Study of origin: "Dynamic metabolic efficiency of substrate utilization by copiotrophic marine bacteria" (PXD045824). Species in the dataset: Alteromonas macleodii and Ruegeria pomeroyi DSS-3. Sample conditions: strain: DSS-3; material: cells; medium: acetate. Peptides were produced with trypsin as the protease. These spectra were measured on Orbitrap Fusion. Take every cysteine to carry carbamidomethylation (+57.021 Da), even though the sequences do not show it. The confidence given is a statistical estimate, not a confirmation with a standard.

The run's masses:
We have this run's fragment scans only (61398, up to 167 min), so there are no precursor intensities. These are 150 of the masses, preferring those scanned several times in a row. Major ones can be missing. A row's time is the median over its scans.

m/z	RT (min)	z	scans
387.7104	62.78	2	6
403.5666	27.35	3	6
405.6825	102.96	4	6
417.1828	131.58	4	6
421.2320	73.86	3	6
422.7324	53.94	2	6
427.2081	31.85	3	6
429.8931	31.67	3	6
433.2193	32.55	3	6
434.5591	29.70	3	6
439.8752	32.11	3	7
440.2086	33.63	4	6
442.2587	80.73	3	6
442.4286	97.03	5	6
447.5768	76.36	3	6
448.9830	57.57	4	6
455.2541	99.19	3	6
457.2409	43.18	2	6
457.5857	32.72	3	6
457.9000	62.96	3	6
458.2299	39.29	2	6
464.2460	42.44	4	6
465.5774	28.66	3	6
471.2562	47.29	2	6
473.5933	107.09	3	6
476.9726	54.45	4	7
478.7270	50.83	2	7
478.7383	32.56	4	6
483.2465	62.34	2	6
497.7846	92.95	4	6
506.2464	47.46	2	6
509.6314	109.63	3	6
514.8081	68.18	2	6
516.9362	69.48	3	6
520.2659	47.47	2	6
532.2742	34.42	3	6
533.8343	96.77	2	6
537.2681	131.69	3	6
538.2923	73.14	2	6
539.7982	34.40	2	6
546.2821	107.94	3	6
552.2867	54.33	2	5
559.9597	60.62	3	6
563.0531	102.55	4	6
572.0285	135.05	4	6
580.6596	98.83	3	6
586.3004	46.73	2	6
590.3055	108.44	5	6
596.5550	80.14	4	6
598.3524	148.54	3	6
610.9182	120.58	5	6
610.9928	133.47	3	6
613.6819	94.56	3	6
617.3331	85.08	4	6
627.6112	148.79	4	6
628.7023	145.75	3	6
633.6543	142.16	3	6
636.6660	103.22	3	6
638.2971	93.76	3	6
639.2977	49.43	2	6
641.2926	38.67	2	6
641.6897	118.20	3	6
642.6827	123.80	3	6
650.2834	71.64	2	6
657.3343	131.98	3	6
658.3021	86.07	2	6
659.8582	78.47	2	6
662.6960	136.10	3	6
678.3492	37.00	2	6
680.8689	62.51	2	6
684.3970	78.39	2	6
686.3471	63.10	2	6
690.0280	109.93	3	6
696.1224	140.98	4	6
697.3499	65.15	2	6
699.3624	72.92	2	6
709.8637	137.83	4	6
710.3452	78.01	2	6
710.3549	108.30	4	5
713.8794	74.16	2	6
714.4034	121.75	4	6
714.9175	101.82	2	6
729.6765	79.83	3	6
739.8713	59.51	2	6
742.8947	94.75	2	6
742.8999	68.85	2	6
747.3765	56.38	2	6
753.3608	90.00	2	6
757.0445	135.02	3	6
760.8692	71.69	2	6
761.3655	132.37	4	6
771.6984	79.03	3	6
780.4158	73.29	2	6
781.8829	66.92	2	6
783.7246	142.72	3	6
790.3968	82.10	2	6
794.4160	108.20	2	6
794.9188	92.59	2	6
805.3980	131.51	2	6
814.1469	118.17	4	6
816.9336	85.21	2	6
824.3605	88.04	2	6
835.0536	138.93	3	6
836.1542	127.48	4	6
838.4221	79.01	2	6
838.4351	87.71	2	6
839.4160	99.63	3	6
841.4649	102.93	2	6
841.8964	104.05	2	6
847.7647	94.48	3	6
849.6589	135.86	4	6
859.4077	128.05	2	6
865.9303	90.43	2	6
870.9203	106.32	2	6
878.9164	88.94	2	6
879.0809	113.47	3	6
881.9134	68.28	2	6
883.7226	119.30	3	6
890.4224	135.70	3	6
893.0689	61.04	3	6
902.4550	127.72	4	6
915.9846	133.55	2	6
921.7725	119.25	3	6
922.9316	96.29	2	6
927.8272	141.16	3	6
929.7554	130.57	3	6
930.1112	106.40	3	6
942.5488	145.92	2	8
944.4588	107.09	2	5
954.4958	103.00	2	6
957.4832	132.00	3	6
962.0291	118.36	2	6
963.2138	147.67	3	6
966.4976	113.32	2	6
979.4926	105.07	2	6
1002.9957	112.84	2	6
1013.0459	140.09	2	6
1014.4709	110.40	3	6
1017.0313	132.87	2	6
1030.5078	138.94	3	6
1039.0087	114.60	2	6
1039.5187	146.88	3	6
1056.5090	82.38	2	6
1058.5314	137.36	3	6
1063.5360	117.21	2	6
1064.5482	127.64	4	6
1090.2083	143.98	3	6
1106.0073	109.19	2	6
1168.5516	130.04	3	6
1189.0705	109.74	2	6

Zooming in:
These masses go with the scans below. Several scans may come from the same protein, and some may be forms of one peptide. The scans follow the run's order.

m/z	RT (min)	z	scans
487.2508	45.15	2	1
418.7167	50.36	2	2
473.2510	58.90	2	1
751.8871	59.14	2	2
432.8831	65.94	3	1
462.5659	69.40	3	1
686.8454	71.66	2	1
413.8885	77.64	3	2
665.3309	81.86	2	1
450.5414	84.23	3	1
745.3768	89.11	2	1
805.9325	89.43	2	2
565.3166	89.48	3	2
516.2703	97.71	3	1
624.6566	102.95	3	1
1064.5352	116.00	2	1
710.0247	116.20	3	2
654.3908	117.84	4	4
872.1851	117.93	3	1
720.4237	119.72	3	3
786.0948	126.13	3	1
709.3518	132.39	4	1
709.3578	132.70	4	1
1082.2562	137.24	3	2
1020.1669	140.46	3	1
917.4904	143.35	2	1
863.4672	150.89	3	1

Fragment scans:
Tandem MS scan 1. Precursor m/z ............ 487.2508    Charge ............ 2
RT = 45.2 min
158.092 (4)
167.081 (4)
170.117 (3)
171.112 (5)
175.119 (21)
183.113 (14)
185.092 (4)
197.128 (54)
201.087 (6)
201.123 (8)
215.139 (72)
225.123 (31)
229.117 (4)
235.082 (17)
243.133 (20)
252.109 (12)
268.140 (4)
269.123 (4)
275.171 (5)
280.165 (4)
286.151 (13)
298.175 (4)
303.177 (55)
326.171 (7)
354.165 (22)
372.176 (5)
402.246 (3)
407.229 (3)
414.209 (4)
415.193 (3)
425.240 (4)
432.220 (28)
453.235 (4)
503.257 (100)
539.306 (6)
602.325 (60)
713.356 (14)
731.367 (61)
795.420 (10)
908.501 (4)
Candidate peptides:
- ELEVAEQR (firm)
Ion assignments:
158.092 y1-NH3
171.112 VA internal
175.119 y1
201.087 AE internal
201.123 EV-CO internal
215.139 a2
225.123 b2-H2O
229.117 EV internal
243.133 b2
286.151 y2-NH3
303.177 y2
354.165 b3-H2O
372.176 b3
414.209 y3-H2O
415.193 y3-NH3
432.220 y3
453.235 b4-H2O
503.257 y4
602.325 y5
713.356 y6-H2O
731.367 y6
Likely also present: NHPSLIGAQHQVR, 3+, precursor 486.26. Ions: b2 252.109, y3 402.246, y4 539.306, y7 795.420, y8 908.501

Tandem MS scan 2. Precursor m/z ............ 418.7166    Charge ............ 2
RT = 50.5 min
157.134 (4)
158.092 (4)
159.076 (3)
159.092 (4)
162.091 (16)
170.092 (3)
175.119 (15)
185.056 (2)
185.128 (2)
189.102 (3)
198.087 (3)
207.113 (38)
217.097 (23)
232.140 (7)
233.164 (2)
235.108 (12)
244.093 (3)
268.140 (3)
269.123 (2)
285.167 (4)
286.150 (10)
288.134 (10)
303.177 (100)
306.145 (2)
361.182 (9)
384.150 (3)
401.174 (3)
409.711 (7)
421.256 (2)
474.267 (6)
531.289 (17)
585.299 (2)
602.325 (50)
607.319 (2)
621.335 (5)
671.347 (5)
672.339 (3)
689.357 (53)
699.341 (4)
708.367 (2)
Candidate peptides:
- FSALDQR (firm)
Ion assignments:
157.134 AL-CO internal
158.092 y1-NH3
159.076 SA internal
175.119 y1
185.128 AL internal
207.113 a2
217.097 b2-H2O
235.108 b2
244.093 DQ internal
285.167 y2-H2O
286.150 y2-NH3
288.134 b3-H2O
303.177 y2
306.145 b3
401.174 y3-NH3
409.711 prec-H2O++
531.289 y4
585.299 y5-NH3
602.325 y5
671.347 y6-H2O
689.357 y6
Likely also present: QSFIEGR, 2+, precursor 418.72. Ions: y2 232.140, y3 361.182, y4 474.267, y5 621.335, y6 708.367

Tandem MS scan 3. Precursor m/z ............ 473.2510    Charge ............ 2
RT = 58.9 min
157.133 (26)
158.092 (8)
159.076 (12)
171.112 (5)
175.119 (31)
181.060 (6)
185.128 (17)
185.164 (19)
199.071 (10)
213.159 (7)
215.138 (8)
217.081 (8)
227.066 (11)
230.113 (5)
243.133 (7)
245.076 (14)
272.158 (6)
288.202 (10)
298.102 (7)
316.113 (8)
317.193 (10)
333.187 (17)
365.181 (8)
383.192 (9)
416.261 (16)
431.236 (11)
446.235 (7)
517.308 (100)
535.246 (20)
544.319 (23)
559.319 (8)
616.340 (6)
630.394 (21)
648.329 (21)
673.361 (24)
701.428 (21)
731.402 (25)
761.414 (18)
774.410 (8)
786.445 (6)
Candidate peptides:
- EDAITQLR (firm)
Ion assignments:
157.133 AI-CO internal
158.092 y1-NH3
175.119 y1
185.128 AI internal
215.138 IT internal
217.081 a2
227.066 b2-H2O
230.113 TQ internal
245.076 b2
288.202 y2
298.102 b3-H2O
316.113 b3
416.261 y3
517.308 y4
630.394 y5
701.428 y6
Likely also present: TGLELNAAR, 2+, precursor 472.76. Ions: b2 159.076, b3 272.158, y3 317.193, y4 431.236, y5 544.319, y6 673.361, y7 786.445

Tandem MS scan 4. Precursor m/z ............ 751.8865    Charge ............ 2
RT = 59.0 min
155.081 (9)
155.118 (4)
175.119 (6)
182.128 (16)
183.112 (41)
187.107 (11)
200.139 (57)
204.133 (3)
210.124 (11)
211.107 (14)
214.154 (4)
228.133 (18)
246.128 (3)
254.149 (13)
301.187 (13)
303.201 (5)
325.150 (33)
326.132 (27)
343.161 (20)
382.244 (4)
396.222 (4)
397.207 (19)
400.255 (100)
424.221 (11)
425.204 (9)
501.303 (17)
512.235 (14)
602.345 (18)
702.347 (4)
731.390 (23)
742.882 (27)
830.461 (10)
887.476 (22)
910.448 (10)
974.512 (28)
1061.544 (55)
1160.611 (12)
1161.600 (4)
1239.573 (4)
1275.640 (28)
Candidate peptides:
- QVDVSSGVETTPGVK (firm)
Ion assignments:
155.081 PG internal
187.107 VS internal
200.139 a2
210.124 b2-H2O
211.107 b2-NH3
228.133 b2
254.149 PGV internal
303.201 y3
325.150 b3-H2O
326.132 b3-NH3
343.161 b3
382.244 y4-H2O
400.255 y4
424.221 b4-H2O
425.204 b4-NH3
501.303 y5
512.235 b5-NH3
602.345 y6
731.390 y7
742.882 prec-H2O++
830.461 y8
887.476 y9
974.512 y10
1061.544 y11
1160.611 y12
1239.573 b13-H2O
1275.640 y13

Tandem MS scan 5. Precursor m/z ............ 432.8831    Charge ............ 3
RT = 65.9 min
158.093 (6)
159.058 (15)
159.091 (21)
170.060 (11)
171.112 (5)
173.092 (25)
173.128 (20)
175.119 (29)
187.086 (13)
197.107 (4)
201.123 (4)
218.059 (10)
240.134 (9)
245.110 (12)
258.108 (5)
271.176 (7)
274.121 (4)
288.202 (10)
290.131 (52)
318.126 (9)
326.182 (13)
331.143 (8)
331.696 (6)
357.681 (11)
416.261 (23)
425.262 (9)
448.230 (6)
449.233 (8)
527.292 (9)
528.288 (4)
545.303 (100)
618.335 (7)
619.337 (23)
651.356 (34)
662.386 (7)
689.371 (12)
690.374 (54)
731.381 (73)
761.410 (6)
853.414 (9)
Candidate peptides:
- ICGLSDPEHLR (firm)
Ion assignments:
158.093 y1-NH3
175.119 y1
271.176 y2-NH3
274.121 b2
288.202 y2
326.182 y5++
331.143 b3
425.262 y3
651.356 y5
853.414 y7

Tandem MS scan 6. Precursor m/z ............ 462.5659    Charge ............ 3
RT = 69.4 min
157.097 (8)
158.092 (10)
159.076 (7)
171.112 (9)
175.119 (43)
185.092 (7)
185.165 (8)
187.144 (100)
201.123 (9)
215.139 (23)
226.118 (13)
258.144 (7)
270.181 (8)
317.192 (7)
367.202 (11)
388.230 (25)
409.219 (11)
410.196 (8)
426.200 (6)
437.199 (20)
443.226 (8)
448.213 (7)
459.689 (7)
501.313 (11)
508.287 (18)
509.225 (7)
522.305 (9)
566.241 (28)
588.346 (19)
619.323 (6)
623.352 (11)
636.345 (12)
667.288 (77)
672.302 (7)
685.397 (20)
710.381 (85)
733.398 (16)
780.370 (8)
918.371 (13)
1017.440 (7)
Candidate peptides:
- VGLVVDMSHSADR (firm)
Ion assignments:
157.097 b2
158.092 y1-NH3
175.119 y1
270.181 b3
448.213 y4
459.689 y8++
509.225 y9++
672.302 y6
918.371 y8
1017.440 y9
Likely also present: SGLTEMMR, 2+, precursor 462.72. Ions: b3 258.144, y3 437.199, y4 566.241, y5 667.288, y6 780.370

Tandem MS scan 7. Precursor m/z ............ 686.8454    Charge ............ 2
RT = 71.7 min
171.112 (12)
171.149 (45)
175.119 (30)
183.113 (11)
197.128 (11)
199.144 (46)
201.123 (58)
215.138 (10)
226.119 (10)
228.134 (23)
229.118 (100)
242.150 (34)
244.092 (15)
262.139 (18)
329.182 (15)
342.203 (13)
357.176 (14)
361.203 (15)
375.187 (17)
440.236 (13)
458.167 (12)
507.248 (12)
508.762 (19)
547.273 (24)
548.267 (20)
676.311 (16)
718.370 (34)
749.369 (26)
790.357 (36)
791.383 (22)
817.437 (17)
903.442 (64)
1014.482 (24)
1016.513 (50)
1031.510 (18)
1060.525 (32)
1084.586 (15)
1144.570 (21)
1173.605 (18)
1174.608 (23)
Candidate peptides:
- VEIQLNEGEVDK (good)
Ion assignments:
201.123 a2
228.134 LN internal
229.118 b2
242.150 IQ internal
244.092 NE internal
262.139 y2
342.203 b3
357.176 LNE internal
361.203 y3
507.248 y9-H2O++
547.273 y5
676.311 y6
790.357 y7
903.442 y8
1014.482 y9-NH3
1031.510 y9
1144.570 y10
Likely also present: VVIGGEVGLSDQAK, 2+, precursor 686.38. Ions: b2 199.144, y5 548.267, y7 718.370, y8 817.437, y11 1060.525, y12 1173.605

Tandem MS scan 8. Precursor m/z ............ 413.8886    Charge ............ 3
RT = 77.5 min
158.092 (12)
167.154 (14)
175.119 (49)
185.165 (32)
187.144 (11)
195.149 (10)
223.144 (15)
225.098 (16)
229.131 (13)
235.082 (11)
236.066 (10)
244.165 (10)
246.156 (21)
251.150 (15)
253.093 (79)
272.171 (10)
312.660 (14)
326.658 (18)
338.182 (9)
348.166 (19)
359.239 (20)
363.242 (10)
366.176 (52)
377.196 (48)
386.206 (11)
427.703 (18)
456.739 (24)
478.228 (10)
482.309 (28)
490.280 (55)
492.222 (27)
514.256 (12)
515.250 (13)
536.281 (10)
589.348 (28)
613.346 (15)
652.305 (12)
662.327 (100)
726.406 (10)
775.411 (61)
Candidate peptides:
- VIDHLGLDMAR (firm)
Ion assignments:
158.092 y1-NH3
175.119 y1
185.165 a2
195.149 b2-H2O
225.098 DH-CO internal
229.131 y2-NH3
246.156 y2
251.150 HL internal
253.093 DH internal
366.176 IDH internal
377.196 y3
456.739 y8++
492.222 y4
514.256 y9++
662.327 y6
775.411 y7

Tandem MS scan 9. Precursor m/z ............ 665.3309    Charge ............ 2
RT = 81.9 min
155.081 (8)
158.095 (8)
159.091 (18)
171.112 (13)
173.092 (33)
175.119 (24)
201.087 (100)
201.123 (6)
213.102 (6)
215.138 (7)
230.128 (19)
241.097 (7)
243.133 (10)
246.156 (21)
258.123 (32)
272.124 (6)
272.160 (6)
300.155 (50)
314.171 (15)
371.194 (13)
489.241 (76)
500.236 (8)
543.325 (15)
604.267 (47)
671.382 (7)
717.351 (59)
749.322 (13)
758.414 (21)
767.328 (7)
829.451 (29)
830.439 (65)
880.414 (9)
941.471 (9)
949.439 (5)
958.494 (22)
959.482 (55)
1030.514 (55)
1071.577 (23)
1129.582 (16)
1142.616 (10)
Candidate peptides:
- AEVAELLDGQER (tentative)
- AEVAELIDGQER (tentative)
Ion assignments (top candidate):
171.112 VA internal
173.092 a2
175.119 y1
201.087 b2
215.138 EL-CO internal
243.133 EL internal
272.160 a3
300.155 b3
314.171 AEL internal
371.194 b4
489.241 y4
500.236 b5
604.267 y5
717.351 y6
830.439 y7
941.471 y8-H2O
959.482 y8
1030.514 y9
1129.582 y10
Likely also present: WALEASQGPITR, 2+, precursor 664.85. Ions: b2 258.123, y5 543.325, y6 671.382, y7 758.414, y8 829.451, y9 958.494, y10 1071.577, y11 1142.616

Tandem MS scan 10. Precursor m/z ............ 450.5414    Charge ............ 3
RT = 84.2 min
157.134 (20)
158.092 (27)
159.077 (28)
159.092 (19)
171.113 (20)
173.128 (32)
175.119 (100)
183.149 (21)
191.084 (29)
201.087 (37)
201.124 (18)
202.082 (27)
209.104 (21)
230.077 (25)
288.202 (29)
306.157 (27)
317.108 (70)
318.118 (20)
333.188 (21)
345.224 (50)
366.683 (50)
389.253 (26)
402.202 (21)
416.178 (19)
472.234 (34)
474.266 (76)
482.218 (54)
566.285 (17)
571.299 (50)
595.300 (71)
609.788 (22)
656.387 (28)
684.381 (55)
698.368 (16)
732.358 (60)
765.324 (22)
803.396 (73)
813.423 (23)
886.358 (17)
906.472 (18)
Candidate peptides:
- MSNDVAHLFCR (firm)
Ion assignments:
158.092 y1-NH3
175.119 y1
191.084 a2
317.108 SND internal
366.683 y5++
402.202 y6++
416.178 SNDV internal
482.218 y3
595.300 y4
609.788 y10++
732.358 y5
803.396 y6

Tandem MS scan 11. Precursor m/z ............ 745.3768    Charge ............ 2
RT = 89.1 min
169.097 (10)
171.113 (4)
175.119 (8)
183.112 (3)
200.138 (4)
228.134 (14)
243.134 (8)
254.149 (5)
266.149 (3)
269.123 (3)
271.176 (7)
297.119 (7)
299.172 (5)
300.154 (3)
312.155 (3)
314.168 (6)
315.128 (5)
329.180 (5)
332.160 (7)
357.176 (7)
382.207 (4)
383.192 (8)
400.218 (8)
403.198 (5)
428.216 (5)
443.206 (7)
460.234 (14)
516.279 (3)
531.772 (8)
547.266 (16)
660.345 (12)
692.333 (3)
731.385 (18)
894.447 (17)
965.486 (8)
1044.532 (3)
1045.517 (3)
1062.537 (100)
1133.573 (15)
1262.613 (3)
Candidate peptides:
- GGLEAPAYALSPGMR (firm)
Ion assignments:
169.097 AP internal
171.113 GL internal
175.119 y1
200.138 a3
228.134 b3
243.134 LE internal
300.154 GLE internal
314.168 LEA internal
329.180 a4
332.160 PAY internal
357.176 b4
400.218 a5
403.198 APAY internal
428.216 b5
443.206 y4-NH3
460.234 y4
516.279 PAYAL internal
531.772 y10++
547.266 y5
660.345 y6
731.385 y7
894.447 y8
965.486 y9
1044.532 y10-H2O
1045.517 y10-NH3
1062.537 y10
1133.573 y11
1262.613 y12

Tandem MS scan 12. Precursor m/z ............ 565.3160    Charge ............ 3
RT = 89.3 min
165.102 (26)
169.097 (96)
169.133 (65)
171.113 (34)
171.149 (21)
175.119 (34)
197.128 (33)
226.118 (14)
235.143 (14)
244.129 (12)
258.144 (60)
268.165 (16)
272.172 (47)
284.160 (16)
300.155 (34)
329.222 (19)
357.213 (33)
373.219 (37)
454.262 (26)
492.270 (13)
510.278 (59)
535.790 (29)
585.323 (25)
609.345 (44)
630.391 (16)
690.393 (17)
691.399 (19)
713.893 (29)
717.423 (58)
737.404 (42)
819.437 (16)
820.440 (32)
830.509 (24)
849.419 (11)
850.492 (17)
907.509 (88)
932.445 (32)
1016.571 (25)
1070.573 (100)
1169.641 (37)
Candidate peptides:
- APVSGIVYGLQVHTPR (firm)
Ion assignments:
169.097 b2
169.133 PV-CO internal
171.113 GI internal
175.119 y1
197.128 PV internal
226.118 VSG-H2O internal
244.129 VSG internal
258.144 SGI internal
268.165 b3
272.172 y2
284.160 PVS internal
357.213 VSGI internal
373.219 y3
454.262 y8++
492.270 y4-H2O
510.278 y4
535.790 y9++
585.323 y10++
609.345 y5
713.893 y13++
737.404 y6
850.492 y7
907.509 y8
1070.573 y9
1169.641 y10

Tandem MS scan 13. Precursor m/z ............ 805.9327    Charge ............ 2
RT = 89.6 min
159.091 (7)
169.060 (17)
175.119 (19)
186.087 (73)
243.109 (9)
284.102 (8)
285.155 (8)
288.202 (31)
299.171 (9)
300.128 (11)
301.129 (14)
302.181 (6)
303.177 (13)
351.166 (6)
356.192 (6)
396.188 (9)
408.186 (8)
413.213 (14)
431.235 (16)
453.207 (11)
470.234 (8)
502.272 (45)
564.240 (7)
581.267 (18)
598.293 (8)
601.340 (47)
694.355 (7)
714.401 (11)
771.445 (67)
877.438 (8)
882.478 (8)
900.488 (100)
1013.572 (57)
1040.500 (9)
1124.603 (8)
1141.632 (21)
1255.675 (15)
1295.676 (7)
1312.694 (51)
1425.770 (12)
Candidate peptides:
- GQIGNQIEGIVAQQR (firm)
Ion assignments:
169.060 b2-NH3
175.119 y1
186.087 b2
243.109 NQ internal
285.155 IGN internal
299.171 b3
300.128 GNQ internal
303.177 y2
356.192 b4
413.213 QIGN internal
431.235 y3
453.207 b5-NH3
470.234 b5
502.272 y4
581.267 b6-NH3
598.293 b6
601.340 y5
694.355 b7-NH3
771.445 y7
882.478 y8-H2O
900.488 y8
1013.572 y9
1124.603 y10-NH3
1141.632 y10
1255.675 y11
1295.676 y12-NH3
1312.694 y12
1425.770 y13

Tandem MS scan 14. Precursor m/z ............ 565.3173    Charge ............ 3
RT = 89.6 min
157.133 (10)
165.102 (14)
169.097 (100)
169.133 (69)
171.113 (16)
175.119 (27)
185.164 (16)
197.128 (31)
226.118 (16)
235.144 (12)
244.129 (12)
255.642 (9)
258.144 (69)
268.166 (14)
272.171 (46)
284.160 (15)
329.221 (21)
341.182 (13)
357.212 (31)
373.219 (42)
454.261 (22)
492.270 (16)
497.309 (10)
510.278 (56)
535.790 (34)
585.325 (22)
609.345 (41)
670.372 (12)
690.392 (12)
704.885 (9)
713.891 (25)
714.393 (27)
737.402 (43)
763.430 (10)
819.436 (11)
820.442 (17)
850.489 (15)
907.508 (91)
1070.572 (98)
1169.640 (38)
Same precursor as scan 12 and at about the same time. Shared peaks include scan 12's y7, y8, y8++, y9, y9++, y10, y10++ and y13++.
Candidate peptides:
- APVSGIVYGLQVHTPR (firm)
Ion assignments:
169.097 b2
169.133 PV-CO internal
171.113 GI internal
175.119 y1
197.128 PV internal
226.118 VSG-H2O internal
244.129 VSG internal
255.642 y4++
258.144 SGI internal
268.166 b3
272.171 y2
284.160 PVS internal
341.182 PVSG internal
357.212 VSGI internal
373.219 y3
454.261 y8++
492.270 y4-H2O
510.278 y4
535.790 y9++
585.325 y10++
609.345 y5
670.372 y12++
704.885 y13-H2O++
713.891 y13++
714.393 y13++ M+1
737.402 y6
763.430 y14++
850.489 y7
907.508 y8
1070.572 y9
1169.640 y10

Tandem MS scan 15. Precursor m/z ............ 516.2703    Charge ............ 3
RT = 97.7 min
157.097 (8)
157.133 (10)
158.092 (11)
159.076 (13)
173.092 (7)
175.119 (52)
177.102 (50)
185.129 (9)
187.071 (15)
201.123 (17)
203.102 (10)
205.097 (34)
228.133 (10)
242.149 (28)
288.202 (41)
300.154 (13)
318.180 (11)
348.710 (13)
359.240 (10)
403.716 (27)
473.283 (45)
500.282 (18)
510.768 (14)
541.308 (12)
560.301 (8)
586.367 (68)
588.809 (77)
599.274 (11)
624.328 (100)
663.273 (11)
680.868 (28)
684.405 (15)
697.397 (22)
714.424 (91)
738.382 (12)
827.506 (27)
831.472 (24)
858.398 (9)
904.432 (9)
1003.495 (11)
Candidate peptides:
- ADIAGVVDRFEQAR (firm)
Ion assignments:
158.092 y1-NH3
159.076 a2
175.119 y1
187.071 b2
228.133 AGV internal
242.149 IAG internal
300.154 b3
403.716 y6++
510.768 y8++
560.301 y9++
588.809 y10++
624.328 y11++
680.868 y12++
738.382 y13++
904.432 y7-NH3
1003.495 y8-NH3
Likely also present: GFIQLNALR, 2+, precursor 516.30. Ions: b2 205.097, y2 288.202, b3 318.180, y3 359.240, y4 473.283, y5 586.367, y6 714.424, y7 827.506

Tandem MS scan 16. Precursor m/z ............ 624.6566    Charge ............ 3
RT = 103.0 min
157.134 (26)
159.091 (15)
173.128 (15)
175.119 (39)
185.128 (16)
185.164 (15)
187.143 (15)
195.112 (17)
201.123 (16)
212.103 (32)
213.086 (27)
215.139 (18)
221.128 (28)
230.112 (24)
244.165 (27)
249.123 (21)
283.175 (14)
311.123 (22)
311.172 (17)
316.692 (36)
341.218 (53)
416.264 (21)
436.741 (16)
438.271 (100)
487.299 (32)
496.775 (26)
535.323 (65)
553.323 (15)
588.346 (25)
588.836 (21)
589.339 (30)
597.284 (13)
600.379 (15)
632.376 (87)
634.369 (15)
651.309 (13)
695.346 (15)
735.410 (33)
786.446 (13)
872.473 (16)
Candidate peptides:
- GATVTFEGDITFPPPPPK with an M+1 precursor (good)
Ion assignments:
173.128 TV-CO internal
187.143 IT-CO internal
195.112 PP internal
201.123 TV internal
212.103 b3-H2O
215.139 IT internal
221.128 TF-CO internal
230.112 b3
244.165 y2
249.123 TF internal
311.172 b4-H2O
316.692 y6++
341.218 y3
438.271 y4
535.323 y5
632.376 y6
Likely also present: IAPDLSKDEIADIAAVAR, 3+, precursor 623.34. Ions: y1 175.119, b2 185.128, y4 416.264, y5 487.299, y6 600.379, y8 786.446

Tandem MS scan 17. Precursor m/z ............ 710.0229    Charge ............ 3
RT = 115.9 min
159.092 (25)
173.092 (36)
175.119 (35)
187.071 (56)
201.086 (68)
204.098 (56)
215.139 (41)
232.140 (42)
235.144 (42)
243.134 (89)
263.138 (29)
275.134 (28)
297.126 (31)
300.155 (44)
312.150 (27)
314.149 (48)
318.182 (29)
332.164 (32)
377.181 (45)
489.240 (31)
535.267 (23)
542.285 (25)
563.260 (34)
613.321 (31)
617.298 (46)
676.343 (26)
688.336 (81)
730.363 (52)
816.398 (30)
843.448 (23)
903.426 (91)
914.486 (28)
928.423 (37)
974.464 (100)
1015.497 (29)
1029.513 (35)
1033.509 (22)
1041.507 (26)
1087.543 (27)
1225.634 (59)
Candidate peptides:
- AELEGELGELIASQAQQEGR (firm)
Ion assignments:
173.092 a2
175.119 y1
187.071 EG internal
201.086 b2
215.139 EL-CO internal
232.140 y2
243.134 EL internal
300.155 LEG internal
489.240 y4
535.267 y10-H2O++
617.298 y5
688.336 y6
816.398 y7
903.426 y8
928.423 b9
974.464 y9
1041.507 b10
1087.543 y10
1225.634 b12
Likely also present: MSILVNDEPVDALSTMVHR, 3+, precursor 709.69. Ions: b3 332.164, y4 542.285, y6 730.363, y7 843.448, y8 914.486, y9 1029.513

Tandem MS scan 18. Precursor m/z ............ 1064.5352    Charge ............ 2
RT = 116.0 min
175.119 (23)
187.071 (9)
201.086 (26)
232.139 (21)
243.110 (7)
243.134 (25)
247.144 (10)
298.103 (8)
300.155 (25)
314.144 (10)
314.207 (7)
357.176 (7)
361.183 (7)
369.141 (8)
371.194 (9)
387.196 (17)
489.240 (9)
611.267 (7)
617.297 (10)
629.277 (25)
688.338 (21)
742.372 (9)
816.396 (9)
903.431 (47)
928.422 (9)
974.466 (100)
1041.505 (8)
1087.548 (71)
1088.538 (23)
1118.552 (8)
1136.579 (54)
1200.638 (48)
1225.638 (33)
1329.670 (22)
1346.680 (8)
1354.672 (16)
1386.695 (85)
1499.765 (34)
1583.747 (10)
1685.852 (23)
Same neutral mass as scan 17, in a different charge state and at about the same time. The peaks in common include that scan's y2, y4, y5, y6, y7, y8, y9 and y10.
Candidate peptides:
- AELEGELGELIASQAQQEGR (good)
Ion assignments:
175.119 y1
187.071 EG internal
201.086 b2
232.139 y2
243.134 EL internal
300.155 LEG internal
357.176 GELG internal
361.183 y3
489.240 y4
611.267 b6-H2O
617.297 y5
629.277 b6
688.338 y6
742.372 b7
816.396 y7
903.431 y8
928.422 b9
974.466 y9
1041.505 b10
1087.548 y10
1136.579 b11-H2O
1200.638 y11
1225.638 b12
1329.670 y12
1386.695 y13
1499.765 y14
1685.852 y16

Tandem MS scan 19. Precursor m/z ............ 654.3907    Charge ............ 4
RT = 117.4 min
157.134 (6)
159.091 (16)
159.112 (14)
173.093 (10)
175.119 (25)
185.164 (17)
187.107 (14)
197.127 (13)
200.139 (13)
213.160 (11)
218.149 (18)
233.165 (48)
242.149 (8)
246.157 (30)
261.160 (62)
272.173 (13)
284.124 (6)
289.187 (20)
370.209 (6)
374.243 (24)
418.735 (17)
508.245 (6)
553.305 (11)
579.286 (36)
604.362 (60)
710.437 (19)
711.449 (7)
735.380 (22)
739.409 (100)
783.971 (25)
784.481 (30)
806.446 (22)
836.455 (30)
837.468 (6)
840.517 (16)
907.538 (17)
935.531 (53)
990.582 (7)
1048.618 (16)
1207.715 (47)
Candidate peptides:
- SVIRPADPVLFLVPQDRPLVIAAK (good)
Ion assignments:
159.112 a2
185.164 VI-CO internal
187.107 b2
197.127 PV internal
200.139 y2-H2O
213.160 VI internal
218.149 y2
233.165 LF-CO internal
261.160 LF internal
284.124 PAD internal
289.187 y3
370.209 b7++
374.243 LFL internal
418.735 b8++
604.362 y11++
710.437 y13++
739.409 b7
783.971 y14++
836.455 b8
840.517 y15++
907.538 a9
935.531 b9
1048.618 b10
1207.715 y11

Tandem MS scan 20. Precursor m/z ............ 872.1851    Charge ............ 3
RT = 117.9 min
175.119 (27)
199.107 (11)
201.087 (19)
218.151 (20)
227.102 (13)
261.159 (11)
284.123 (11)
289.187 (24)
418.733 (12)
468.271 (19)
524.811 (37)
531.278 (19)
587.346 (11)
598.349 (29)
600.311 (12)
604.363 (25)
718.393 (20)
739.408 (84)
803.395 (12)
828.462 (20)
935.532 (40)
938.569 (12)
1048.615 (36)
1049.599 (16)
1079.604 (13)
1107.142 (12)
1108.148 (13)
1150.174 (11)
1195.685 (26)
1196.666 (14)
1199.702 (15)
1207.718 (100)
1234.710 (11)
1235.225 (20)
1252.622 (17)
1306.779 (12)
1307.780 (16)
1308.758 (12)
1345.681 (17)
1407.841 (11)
Same neutral mass as scan 19, in a different charge state and at about the same time. Shared peaks include that scan's b7, b8++, b9, b10, y2, y3, y11 and y11++.
Candidate peptides:
- SVIRPADPVLFLVPQDRPLVIAAK (good)
Ion assignments:
218.151 y2
261.159 LF internal
284.123 PAD internal
289.187 y3
418.733 b8++
468.271 b9++
524.811 b10++
598.349 b11++
604.363 y11++
739.408 b7
935.532 b9
938.569 y17++
1048.615 b10
1107.142 b20++
1195.685 b11
1207.718 y11
1234.710 b23++
1306.779 y12
1307.780 prec++
1308.758 b12
1407.841 b13

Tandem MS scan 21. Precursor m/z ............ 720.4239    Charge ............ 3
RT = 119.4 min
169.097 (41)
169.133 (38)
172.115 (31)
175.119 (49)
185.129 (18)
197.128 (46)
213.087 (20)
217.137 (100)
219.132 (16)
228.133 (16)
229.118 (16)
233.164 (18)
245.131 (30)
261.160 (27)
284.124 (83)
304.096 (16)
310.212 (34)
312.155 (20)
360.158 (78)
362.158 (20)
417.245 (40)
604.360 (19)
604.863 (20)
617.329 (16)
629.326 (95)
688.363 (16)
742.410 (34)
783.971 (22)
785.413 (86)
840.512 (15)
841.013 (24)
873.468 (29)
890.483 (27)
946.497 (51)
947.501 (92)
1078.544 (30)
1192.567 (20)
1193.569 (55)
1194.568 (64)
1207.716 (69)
Against scan 20, the neutral mass is about 455.28 Da lighter. The peaks in common include scan 20's y11 and y11++. Moved by the same mass: that scan's b7 to 284.124 (b3 here).
Candidate peptides:
- PADPVLFLVPQDRPLVIAAK (good)
Ion assignments:
169.097 b2
284.124 b3
604.360 y11++
604.863 y11++ M+1
783.971 y14++
840.512 y15++
841.013 y15++ M+1
1207.716 y11

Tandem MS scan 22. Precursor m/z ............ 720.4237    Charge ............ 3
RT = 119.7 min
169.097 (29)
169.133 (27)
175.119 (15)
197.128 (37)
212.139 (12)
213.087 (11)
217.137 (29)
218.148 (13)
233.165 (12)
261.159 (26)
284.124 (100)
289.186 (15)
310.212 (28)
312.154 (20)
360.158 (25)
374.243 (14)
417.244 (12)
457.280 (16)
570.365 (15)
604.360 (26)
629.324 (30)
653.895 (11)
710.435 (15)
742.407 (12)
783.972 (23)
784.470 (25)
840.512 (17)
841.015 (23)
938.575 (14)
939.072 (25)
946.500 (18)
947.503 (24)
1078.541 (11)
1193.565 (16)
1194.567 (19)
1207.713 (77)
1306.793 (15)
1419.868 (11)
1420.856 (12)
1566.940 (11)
The same precursor as scan 21 and at about the same time. Shared peaks include scan 21's b2, b3, y11, y11++, y14++ and y15++.
Candidate peptides:
- PADPVLFLVPQDRPLVIAAK (good)
Ion assignments:
169.097 b2
169.133 PV-CO internal
197.128 PV internal
213.087 DP internal
218.148 y2
233.165 LF-CO internal
261.159 LF internal
284.124 b3
289.186 y3
310.212 PVL internal
312.154 DPV internal
374.243 LFL internal
457.280 PVLF internal
570.365 PVLFL internal
604.360 y11++
653.895 y12++
710.435 y13++
783.972 y14++
784.470 y14++ M+1
840.512 y15++
841.015 y15++ M+1
938.575 y17++
939.072 y17++ M+1
1207.713 y11
1306.793 y12
1419.868 y13
1566.940 y14

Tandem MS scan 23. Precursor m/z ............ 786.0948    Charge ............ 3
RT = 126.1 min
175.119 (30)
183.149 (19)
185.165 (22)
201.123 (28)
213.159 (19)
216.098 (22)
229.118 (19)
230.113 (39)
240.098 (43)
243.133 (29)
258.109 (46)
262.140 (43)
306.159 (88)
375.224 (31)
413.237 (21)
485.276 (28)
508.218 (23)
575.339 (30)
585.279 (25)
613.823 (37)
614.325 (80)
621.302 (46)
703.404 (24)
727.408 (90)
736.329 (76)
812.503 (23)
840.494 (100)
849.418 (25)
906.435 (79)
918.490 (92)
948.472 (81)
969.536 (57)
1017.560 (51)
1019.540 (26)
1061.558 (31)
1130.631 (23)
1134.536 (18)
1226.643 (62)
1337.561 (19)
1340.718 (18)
Candidate peptides:
- RSQLELIEQELVSQQSLLDK (firm)
Ion assignments:
185.165 LV-CO internal
201.123 SL internal
213.159 LV internal
216.098 SQ internal
229.118 LD internal
240.098 EQ-H2O internal
243.133 LE internal
258.109 EQ internal
262.140 y2
375.224 y3
575.339 y5
613.823 b10++
614.325 b5
703.404 y6
727.408 b6
812.503 a7
840.494 b7
918.490 y8
969.536 b8
1017.560 y9
1226.643 b10
Likely also present: TQAFHPMCFTDLGIDLSDMR, 3+, precursor 785.69. Ions: y1 175.119, b2 230.113, y2 306.159, y4 508.218, b5 585.279, y5 621.302, y6 736.329, y7 849.418, y8 906.435

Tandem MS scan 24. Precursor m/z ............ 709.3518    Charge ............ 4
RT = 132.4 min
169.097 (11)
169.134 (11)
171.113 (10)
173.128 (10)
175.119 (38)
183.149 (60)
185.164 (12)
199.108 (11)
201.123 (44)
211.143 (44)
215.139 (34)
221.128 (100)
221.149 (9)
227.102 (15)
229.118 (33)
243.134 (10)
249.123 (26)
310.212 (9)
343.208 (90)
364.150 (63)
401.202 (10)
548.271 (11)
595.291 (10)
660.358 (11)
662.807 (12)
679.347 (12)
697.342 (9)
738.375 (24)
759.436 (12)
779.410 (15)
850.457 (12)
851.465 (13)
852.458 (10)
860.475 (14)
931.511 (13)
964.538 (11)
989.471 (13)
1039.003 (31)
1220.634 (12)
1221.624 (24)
Candidate peptides:
- TFDLAPLVEEYAQHGEALAALHDPAR (good)
Ion assignments:
169.097 AP internal
175.119 y1
183.149 PL-CO internal
201.123 DL-CO internal
211.143 PL internal
221.128 a2
229.118 DL internal
249.123 b2
310.212 PLV internal
343.208 y3
364.150 b3
548.271 b5
595.291 y5
679.347 y13++
779.410 y7
850.457 y8
989.471 y18++
1039.003 y19++
1220.634 y12

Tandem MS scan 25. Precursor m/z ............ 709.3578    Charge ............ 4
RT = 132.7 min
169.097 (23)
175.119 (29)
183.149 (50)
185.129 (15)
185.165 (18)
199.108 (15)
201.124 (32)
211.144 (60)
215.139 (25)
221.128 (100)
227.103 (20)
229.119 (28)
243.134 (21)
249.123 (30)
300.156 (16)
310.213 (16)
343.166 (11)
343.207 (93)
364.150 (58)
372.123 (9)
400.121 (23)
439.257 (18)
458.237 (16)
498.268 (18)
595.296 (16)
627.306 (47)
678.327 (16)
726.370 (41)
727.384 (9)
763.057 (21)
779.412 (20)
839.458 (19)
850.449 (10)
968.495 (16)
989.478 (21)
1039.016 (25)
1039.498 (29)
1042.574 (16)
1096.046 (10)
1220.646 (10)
Same precursor as scan 24 and at about the same time. Recurring here: that scan's y1, y3, y5, y7, y8, y12, y18++ and y19++.
Candidate peptides:
- TFDLAPLVEEYAQHGEALAALHDPAR (good)
Ion assignments:
169.097 AP internal
175.119 y1
183.149 PL-CO internal
185.129 LA internal
201.124 DL-CO internal
211.144 PL internal
221.128 a2
229.119 DL internal
249.123 b2
300.156 DLA internal
310.213 PLV internal
343.207 y3
364.150 b3
439.257 PLVE internal
458.237 y4
595.296 y5
627.306 b6-H2O
763.057 y21+++
779.412 y7
839.458 b8-H2O
850.449 y8
968.495 b9-H2O
989.478 y18++
1039.016 y19++
1220.646 y12

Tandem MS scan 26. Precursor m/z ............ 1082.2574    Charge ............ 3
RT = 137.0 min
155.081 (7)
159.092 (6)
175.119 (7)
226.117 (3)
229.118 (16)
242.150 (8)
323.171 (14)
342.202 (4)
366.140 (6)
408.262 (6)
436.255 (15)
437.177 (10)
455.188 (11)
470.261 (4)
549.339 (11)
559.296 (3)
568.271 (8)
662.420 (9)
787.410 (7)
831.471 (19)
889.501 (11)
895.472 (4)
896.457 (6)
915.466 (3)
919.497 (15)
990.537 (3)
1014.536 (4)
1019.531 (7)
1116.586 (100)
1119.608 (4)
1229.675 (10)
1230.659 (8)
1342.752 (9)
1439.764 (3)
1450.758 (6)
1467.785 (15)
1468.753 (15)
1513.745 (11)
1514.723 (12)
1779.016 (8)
Candidate peptides:
- VEIQLNEGEVDKLPPGAILIPGMPVEAFIR (good)
Ion assignments:
155.081 PG internal
175.119 y1
226.117 PGA internal
229.118 b2
242.150 IQ internal
323.171 PPGA internal
342.202 b3
436.255 PPGAI internal
470.261 b4
549.339 PPGAIL internal
831.471 y7
889.501 y17++
895.472 b17++
1019.531 y9
1116.586 y10
1229.675 y11
1342.752 y12

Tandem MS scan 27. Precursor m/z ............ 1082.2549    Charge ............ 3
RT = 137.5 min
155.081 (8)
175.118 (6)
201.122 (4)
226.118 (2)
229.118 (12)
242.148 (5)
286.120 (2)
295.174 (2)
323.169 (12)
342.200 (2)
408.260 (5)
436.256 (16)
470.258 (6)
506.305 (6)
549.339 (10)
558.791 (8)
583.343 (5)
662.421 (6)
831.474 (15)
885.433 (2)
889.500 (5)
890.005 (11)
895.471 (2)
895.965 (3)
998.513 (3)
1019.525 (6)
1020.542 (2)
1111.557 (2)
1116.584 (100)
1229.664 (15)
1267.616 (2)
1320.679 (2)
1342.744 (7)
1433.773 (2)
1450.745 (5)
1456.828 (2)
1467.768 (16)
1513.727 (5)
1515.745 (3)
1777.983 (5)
The same precursor as scan 26. Shared peaks include scan 26's b17++, y1, y7, y9, y10, y11, y12 and y17++.
Candidate peptides:
- VEIQLNEGEVDKLPPGAILIPGMPVEAFIR (good)
Ion assignments:
155.081 PG internal
175.118 y1
201.122 a2
226.118 PGA internal
229.118 b2
242.148 IQ internal
286.120 PGM internal
323.169 PPGA internal
342.200 b3
436.256 PPGAI internal
470.258 b4
506.305 y4
549.339 PPGAIL internal
558.791 y10++
583.343 b5
831.474 y7
889.500 y17++
890.005 y17++ M+1
895.471 b17++
895.965 b17++ M+1
1019.525 y9
1111.557 b10
1116.584 y10
1229.664 y11
1342.744 y12
1450.745 b13-NH3
1467.768 b13
1777.983 y17

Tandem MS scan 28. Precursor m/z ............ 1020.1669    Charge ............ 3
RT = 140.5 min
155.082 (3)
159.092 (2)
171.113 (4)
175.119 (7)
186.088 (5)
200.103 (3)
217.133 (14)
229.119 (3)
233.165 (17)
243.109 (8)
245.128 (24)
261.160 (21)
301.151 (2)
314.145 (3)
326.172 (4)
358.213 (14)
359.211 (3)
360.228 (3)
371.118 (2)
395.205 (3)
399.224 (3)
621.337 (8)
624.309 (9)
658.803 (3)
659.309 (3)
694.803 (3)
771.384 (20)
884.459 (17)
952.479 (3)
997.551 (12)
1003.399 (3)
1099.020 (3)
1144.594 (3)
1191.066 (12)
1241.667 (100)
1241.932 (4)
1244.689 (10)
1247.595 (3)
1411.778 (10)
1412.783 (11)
Candidate peptides:
- LFVGDSEVDAETAQNAGIPFLLFTQGYR (good)
Ion assignments:
171.113 GI internal
175.119 y1
186.088 NA internal
200.103 AQ internal
217.133 PF-CO internal
229.119 EV internal
233.165 a2
243.109 QN internal
245.128 PF internal
261.160 b2
301.151 TAQ internal
314.145 AQN internal
358.213 IPF internal
360.228 b3
395.205 y3
621.337 y10++
624.309 y5
771.384 y6
884.459 y7
997.551 y8
1241.667 y10
1411.778 y12
1412.783 y12 M+1

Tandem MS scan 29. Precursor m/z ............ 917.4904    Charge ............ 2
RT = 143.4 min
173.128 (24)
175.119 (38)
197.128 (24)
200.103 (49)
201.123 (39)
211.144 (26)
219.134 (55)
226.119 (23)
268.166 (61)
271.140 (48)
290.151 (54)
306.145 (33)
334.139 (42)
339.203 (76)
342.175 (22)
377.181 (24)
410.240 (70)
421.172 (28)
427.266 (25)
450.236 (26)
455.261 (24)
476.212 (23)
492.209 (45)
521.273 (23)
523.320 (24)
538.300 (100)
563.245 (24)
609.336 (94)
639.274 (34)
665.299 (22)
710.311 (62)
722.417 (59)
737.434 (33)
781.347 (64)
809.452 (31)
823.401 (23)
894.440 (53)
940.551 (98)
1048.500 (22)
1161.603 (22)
Candidate peptides:
- AAFADYAALPGLAAQALSI (firm)
Ion assignments:
201.123 y2-H2O
219.134 y2
268.166 LPG internal
271.140 AAQ internal
290.151 b3
306.145 YAA internal
334.139 FAD internal
339.203 ALPG internal
342.175 AAQA internal
410.240 PGLAA internal
421.172 ADYA internal
476.212 b5
538.300 PGLAAQ internal
639.274 b6
710.311 b7
781.347 b8
894.440 b9
940.551 y10
1048.500 b11
1161.603 b12

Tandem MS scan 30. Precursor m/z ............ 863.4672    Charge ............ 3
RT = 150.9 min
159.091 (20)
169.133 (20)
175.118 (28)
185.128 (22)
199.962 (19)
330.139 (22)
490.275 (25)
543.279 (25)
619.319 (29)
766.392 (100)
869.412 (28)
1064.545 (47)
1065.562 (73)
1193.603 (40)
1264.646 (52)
Candidate peptides:
- LDSNLLNSQLLIAEGQLFELMAR (good)
Ion assignments:
175.118 y1
185.128 IA internal
330.139 NSQ internal
490.275 y4
543.279 b5
619.319 y5
766.392 y6
1064.545 y9
1193.603 y10
1264.646 y11

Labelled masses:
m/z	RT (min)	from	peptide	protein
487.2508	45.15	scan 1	ELEVAEQR	Membrane fusion protein (MFP) family protein (Q5LM35)
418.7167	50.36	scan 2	FSALDQR	Membrane fusion protein (MFP) family protein (Q5LM35)
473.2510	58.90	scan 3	EDAITQLR	Membrane fusion protein (MFP) family protein (Q5LM35)
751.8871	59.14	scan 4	QVDVSSGVETTPGVK	trpF
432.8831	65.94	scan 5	ICGLSDPEHLR	trpF
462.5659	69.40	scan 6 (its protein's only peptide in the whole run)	VGLVVDMSHSADR	Membrane dipeptidase (A0A9Q3WCG1) (rests on one peptide)
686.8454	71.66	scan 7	VEIQLNEGEVDK	Membrane fusion protein (MFP) family protein (Q5LM35)
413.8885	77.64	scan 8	VIDHLGLDMAR	gph-1
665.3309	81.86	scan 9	AEVAELLDGQER (I or L uncertain)	Membrane fusion protein (MFP) family protein (Q5LM35)
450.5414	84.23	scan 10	MSNDVAHLFCR	Methyltransferase domain-containing protein (Q5LRC1)
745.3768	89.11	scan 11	GGLEAPAYALSPGMR	Methyltransferase domain-containing protein (Q5LRC1)
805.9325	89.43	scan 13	GQIGNQIEGIVAQQR	Membrane fusion protein (MFP) family protein (Q5LM35)
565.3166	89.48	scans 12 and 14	APVSGIVYGLQVHTPR	Membrane fusion protein (MFP) family protein (Q5LM35)
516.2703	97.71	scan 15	ADIAGVVDRFEQAR	Methyltransferase domain-containing protein (Q5LRC1)
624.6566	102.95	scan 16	GATVTFEGDITFPPPPPK with an M+1 precursor	pntA
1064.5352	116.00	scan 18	AELEGELGELIASQAQQEGR	Membrane fusion protein (MFP) family protein (Q5LM35)
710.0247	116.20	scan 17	AELEGELGELIASQAQQEGR	Membrane fusion protein (MFP) family protein (Q5LM35)
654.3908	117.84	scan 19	SVIRPADPVLFLVPQDRPLVIAAK	Membrane fusion protein (MFP) family protein (Q5LM35)
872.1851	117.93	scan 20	SVIRPADPVLFLVPQDRPLVIAAK	Membrane fusion protein (MFP) family protein (Q5LM35)
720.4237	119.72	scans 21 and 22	PADPVLFLVPQDRPLVIAAK	Membrane fusion protein (MFP) family protein (Q5LM35)
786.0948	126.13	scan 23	RSQLELIEQELVSQQSLLDK	Membrane fusion protein (MFP) family protein (Q5LM35)
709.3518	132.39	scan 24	TFDLAPLVEEYAQHGEALAALHDPAR	Methyltransferase domain-containing protein (Q5LRC1)
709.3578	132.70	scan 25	TFDLAPLVEEYAQHGEALAALHDPAR	Methyltransferase domain-containing protein (Q5LRC1)
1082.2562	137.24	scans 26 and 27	VEIQLNEGEVDKLPPGAILIPGMPVEAFIR	Membrane fusion protein (MFP) family protein (Q5LM35)
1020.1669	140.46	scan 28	LFVGDSEVDAETAQNAGIPFLLFTQGYR	gph-1
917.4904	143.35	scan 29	AAFADYAALPGLAAQALSI	gph-1
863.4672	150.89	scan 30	LDSNLLNSQLLIAEGQLFELMAR	Membrane fusion protein (MFP) family protein (Q5LM35)

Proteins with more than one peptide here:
- Scans 1, 2, 3, 7, 9, 12, 13, 14, 17, 18, 19, 20, 21, 22, 23, 26, 27 and 30: 13 peptides of Membrane fusion protein (MFP) family protein (SPO3729, Q5LM35). These scans cover residues 82-104, 132-143, 164-178, 181-200, 216-235, 252-259, 265-272, 286-325, 344-350 and 379-408 of its 433 residues.
- Scans 4 and 5: 2 peptides of N-(5'-phosphoribosyl)anthranilate isomerase (trpF, Q5LV96). These scans cover residues 9-19 and 187-201 of its 216 residues.
- Scans 8, 28 and 29: 3 peptides of Phosphoglycolate phosphatase (gph-1, Q5LVB5). These scans cover residues 56-66, 162-189 and 200-218 of its 218 residues.
- Scans 10, 11, 15, 24 and 25: 4 peptides of Methyltransferase domain-containing protein (SPO2208, Q5LRC1). These scans cover residues 40-80, 146-159 and 187-197 of its 281 residues.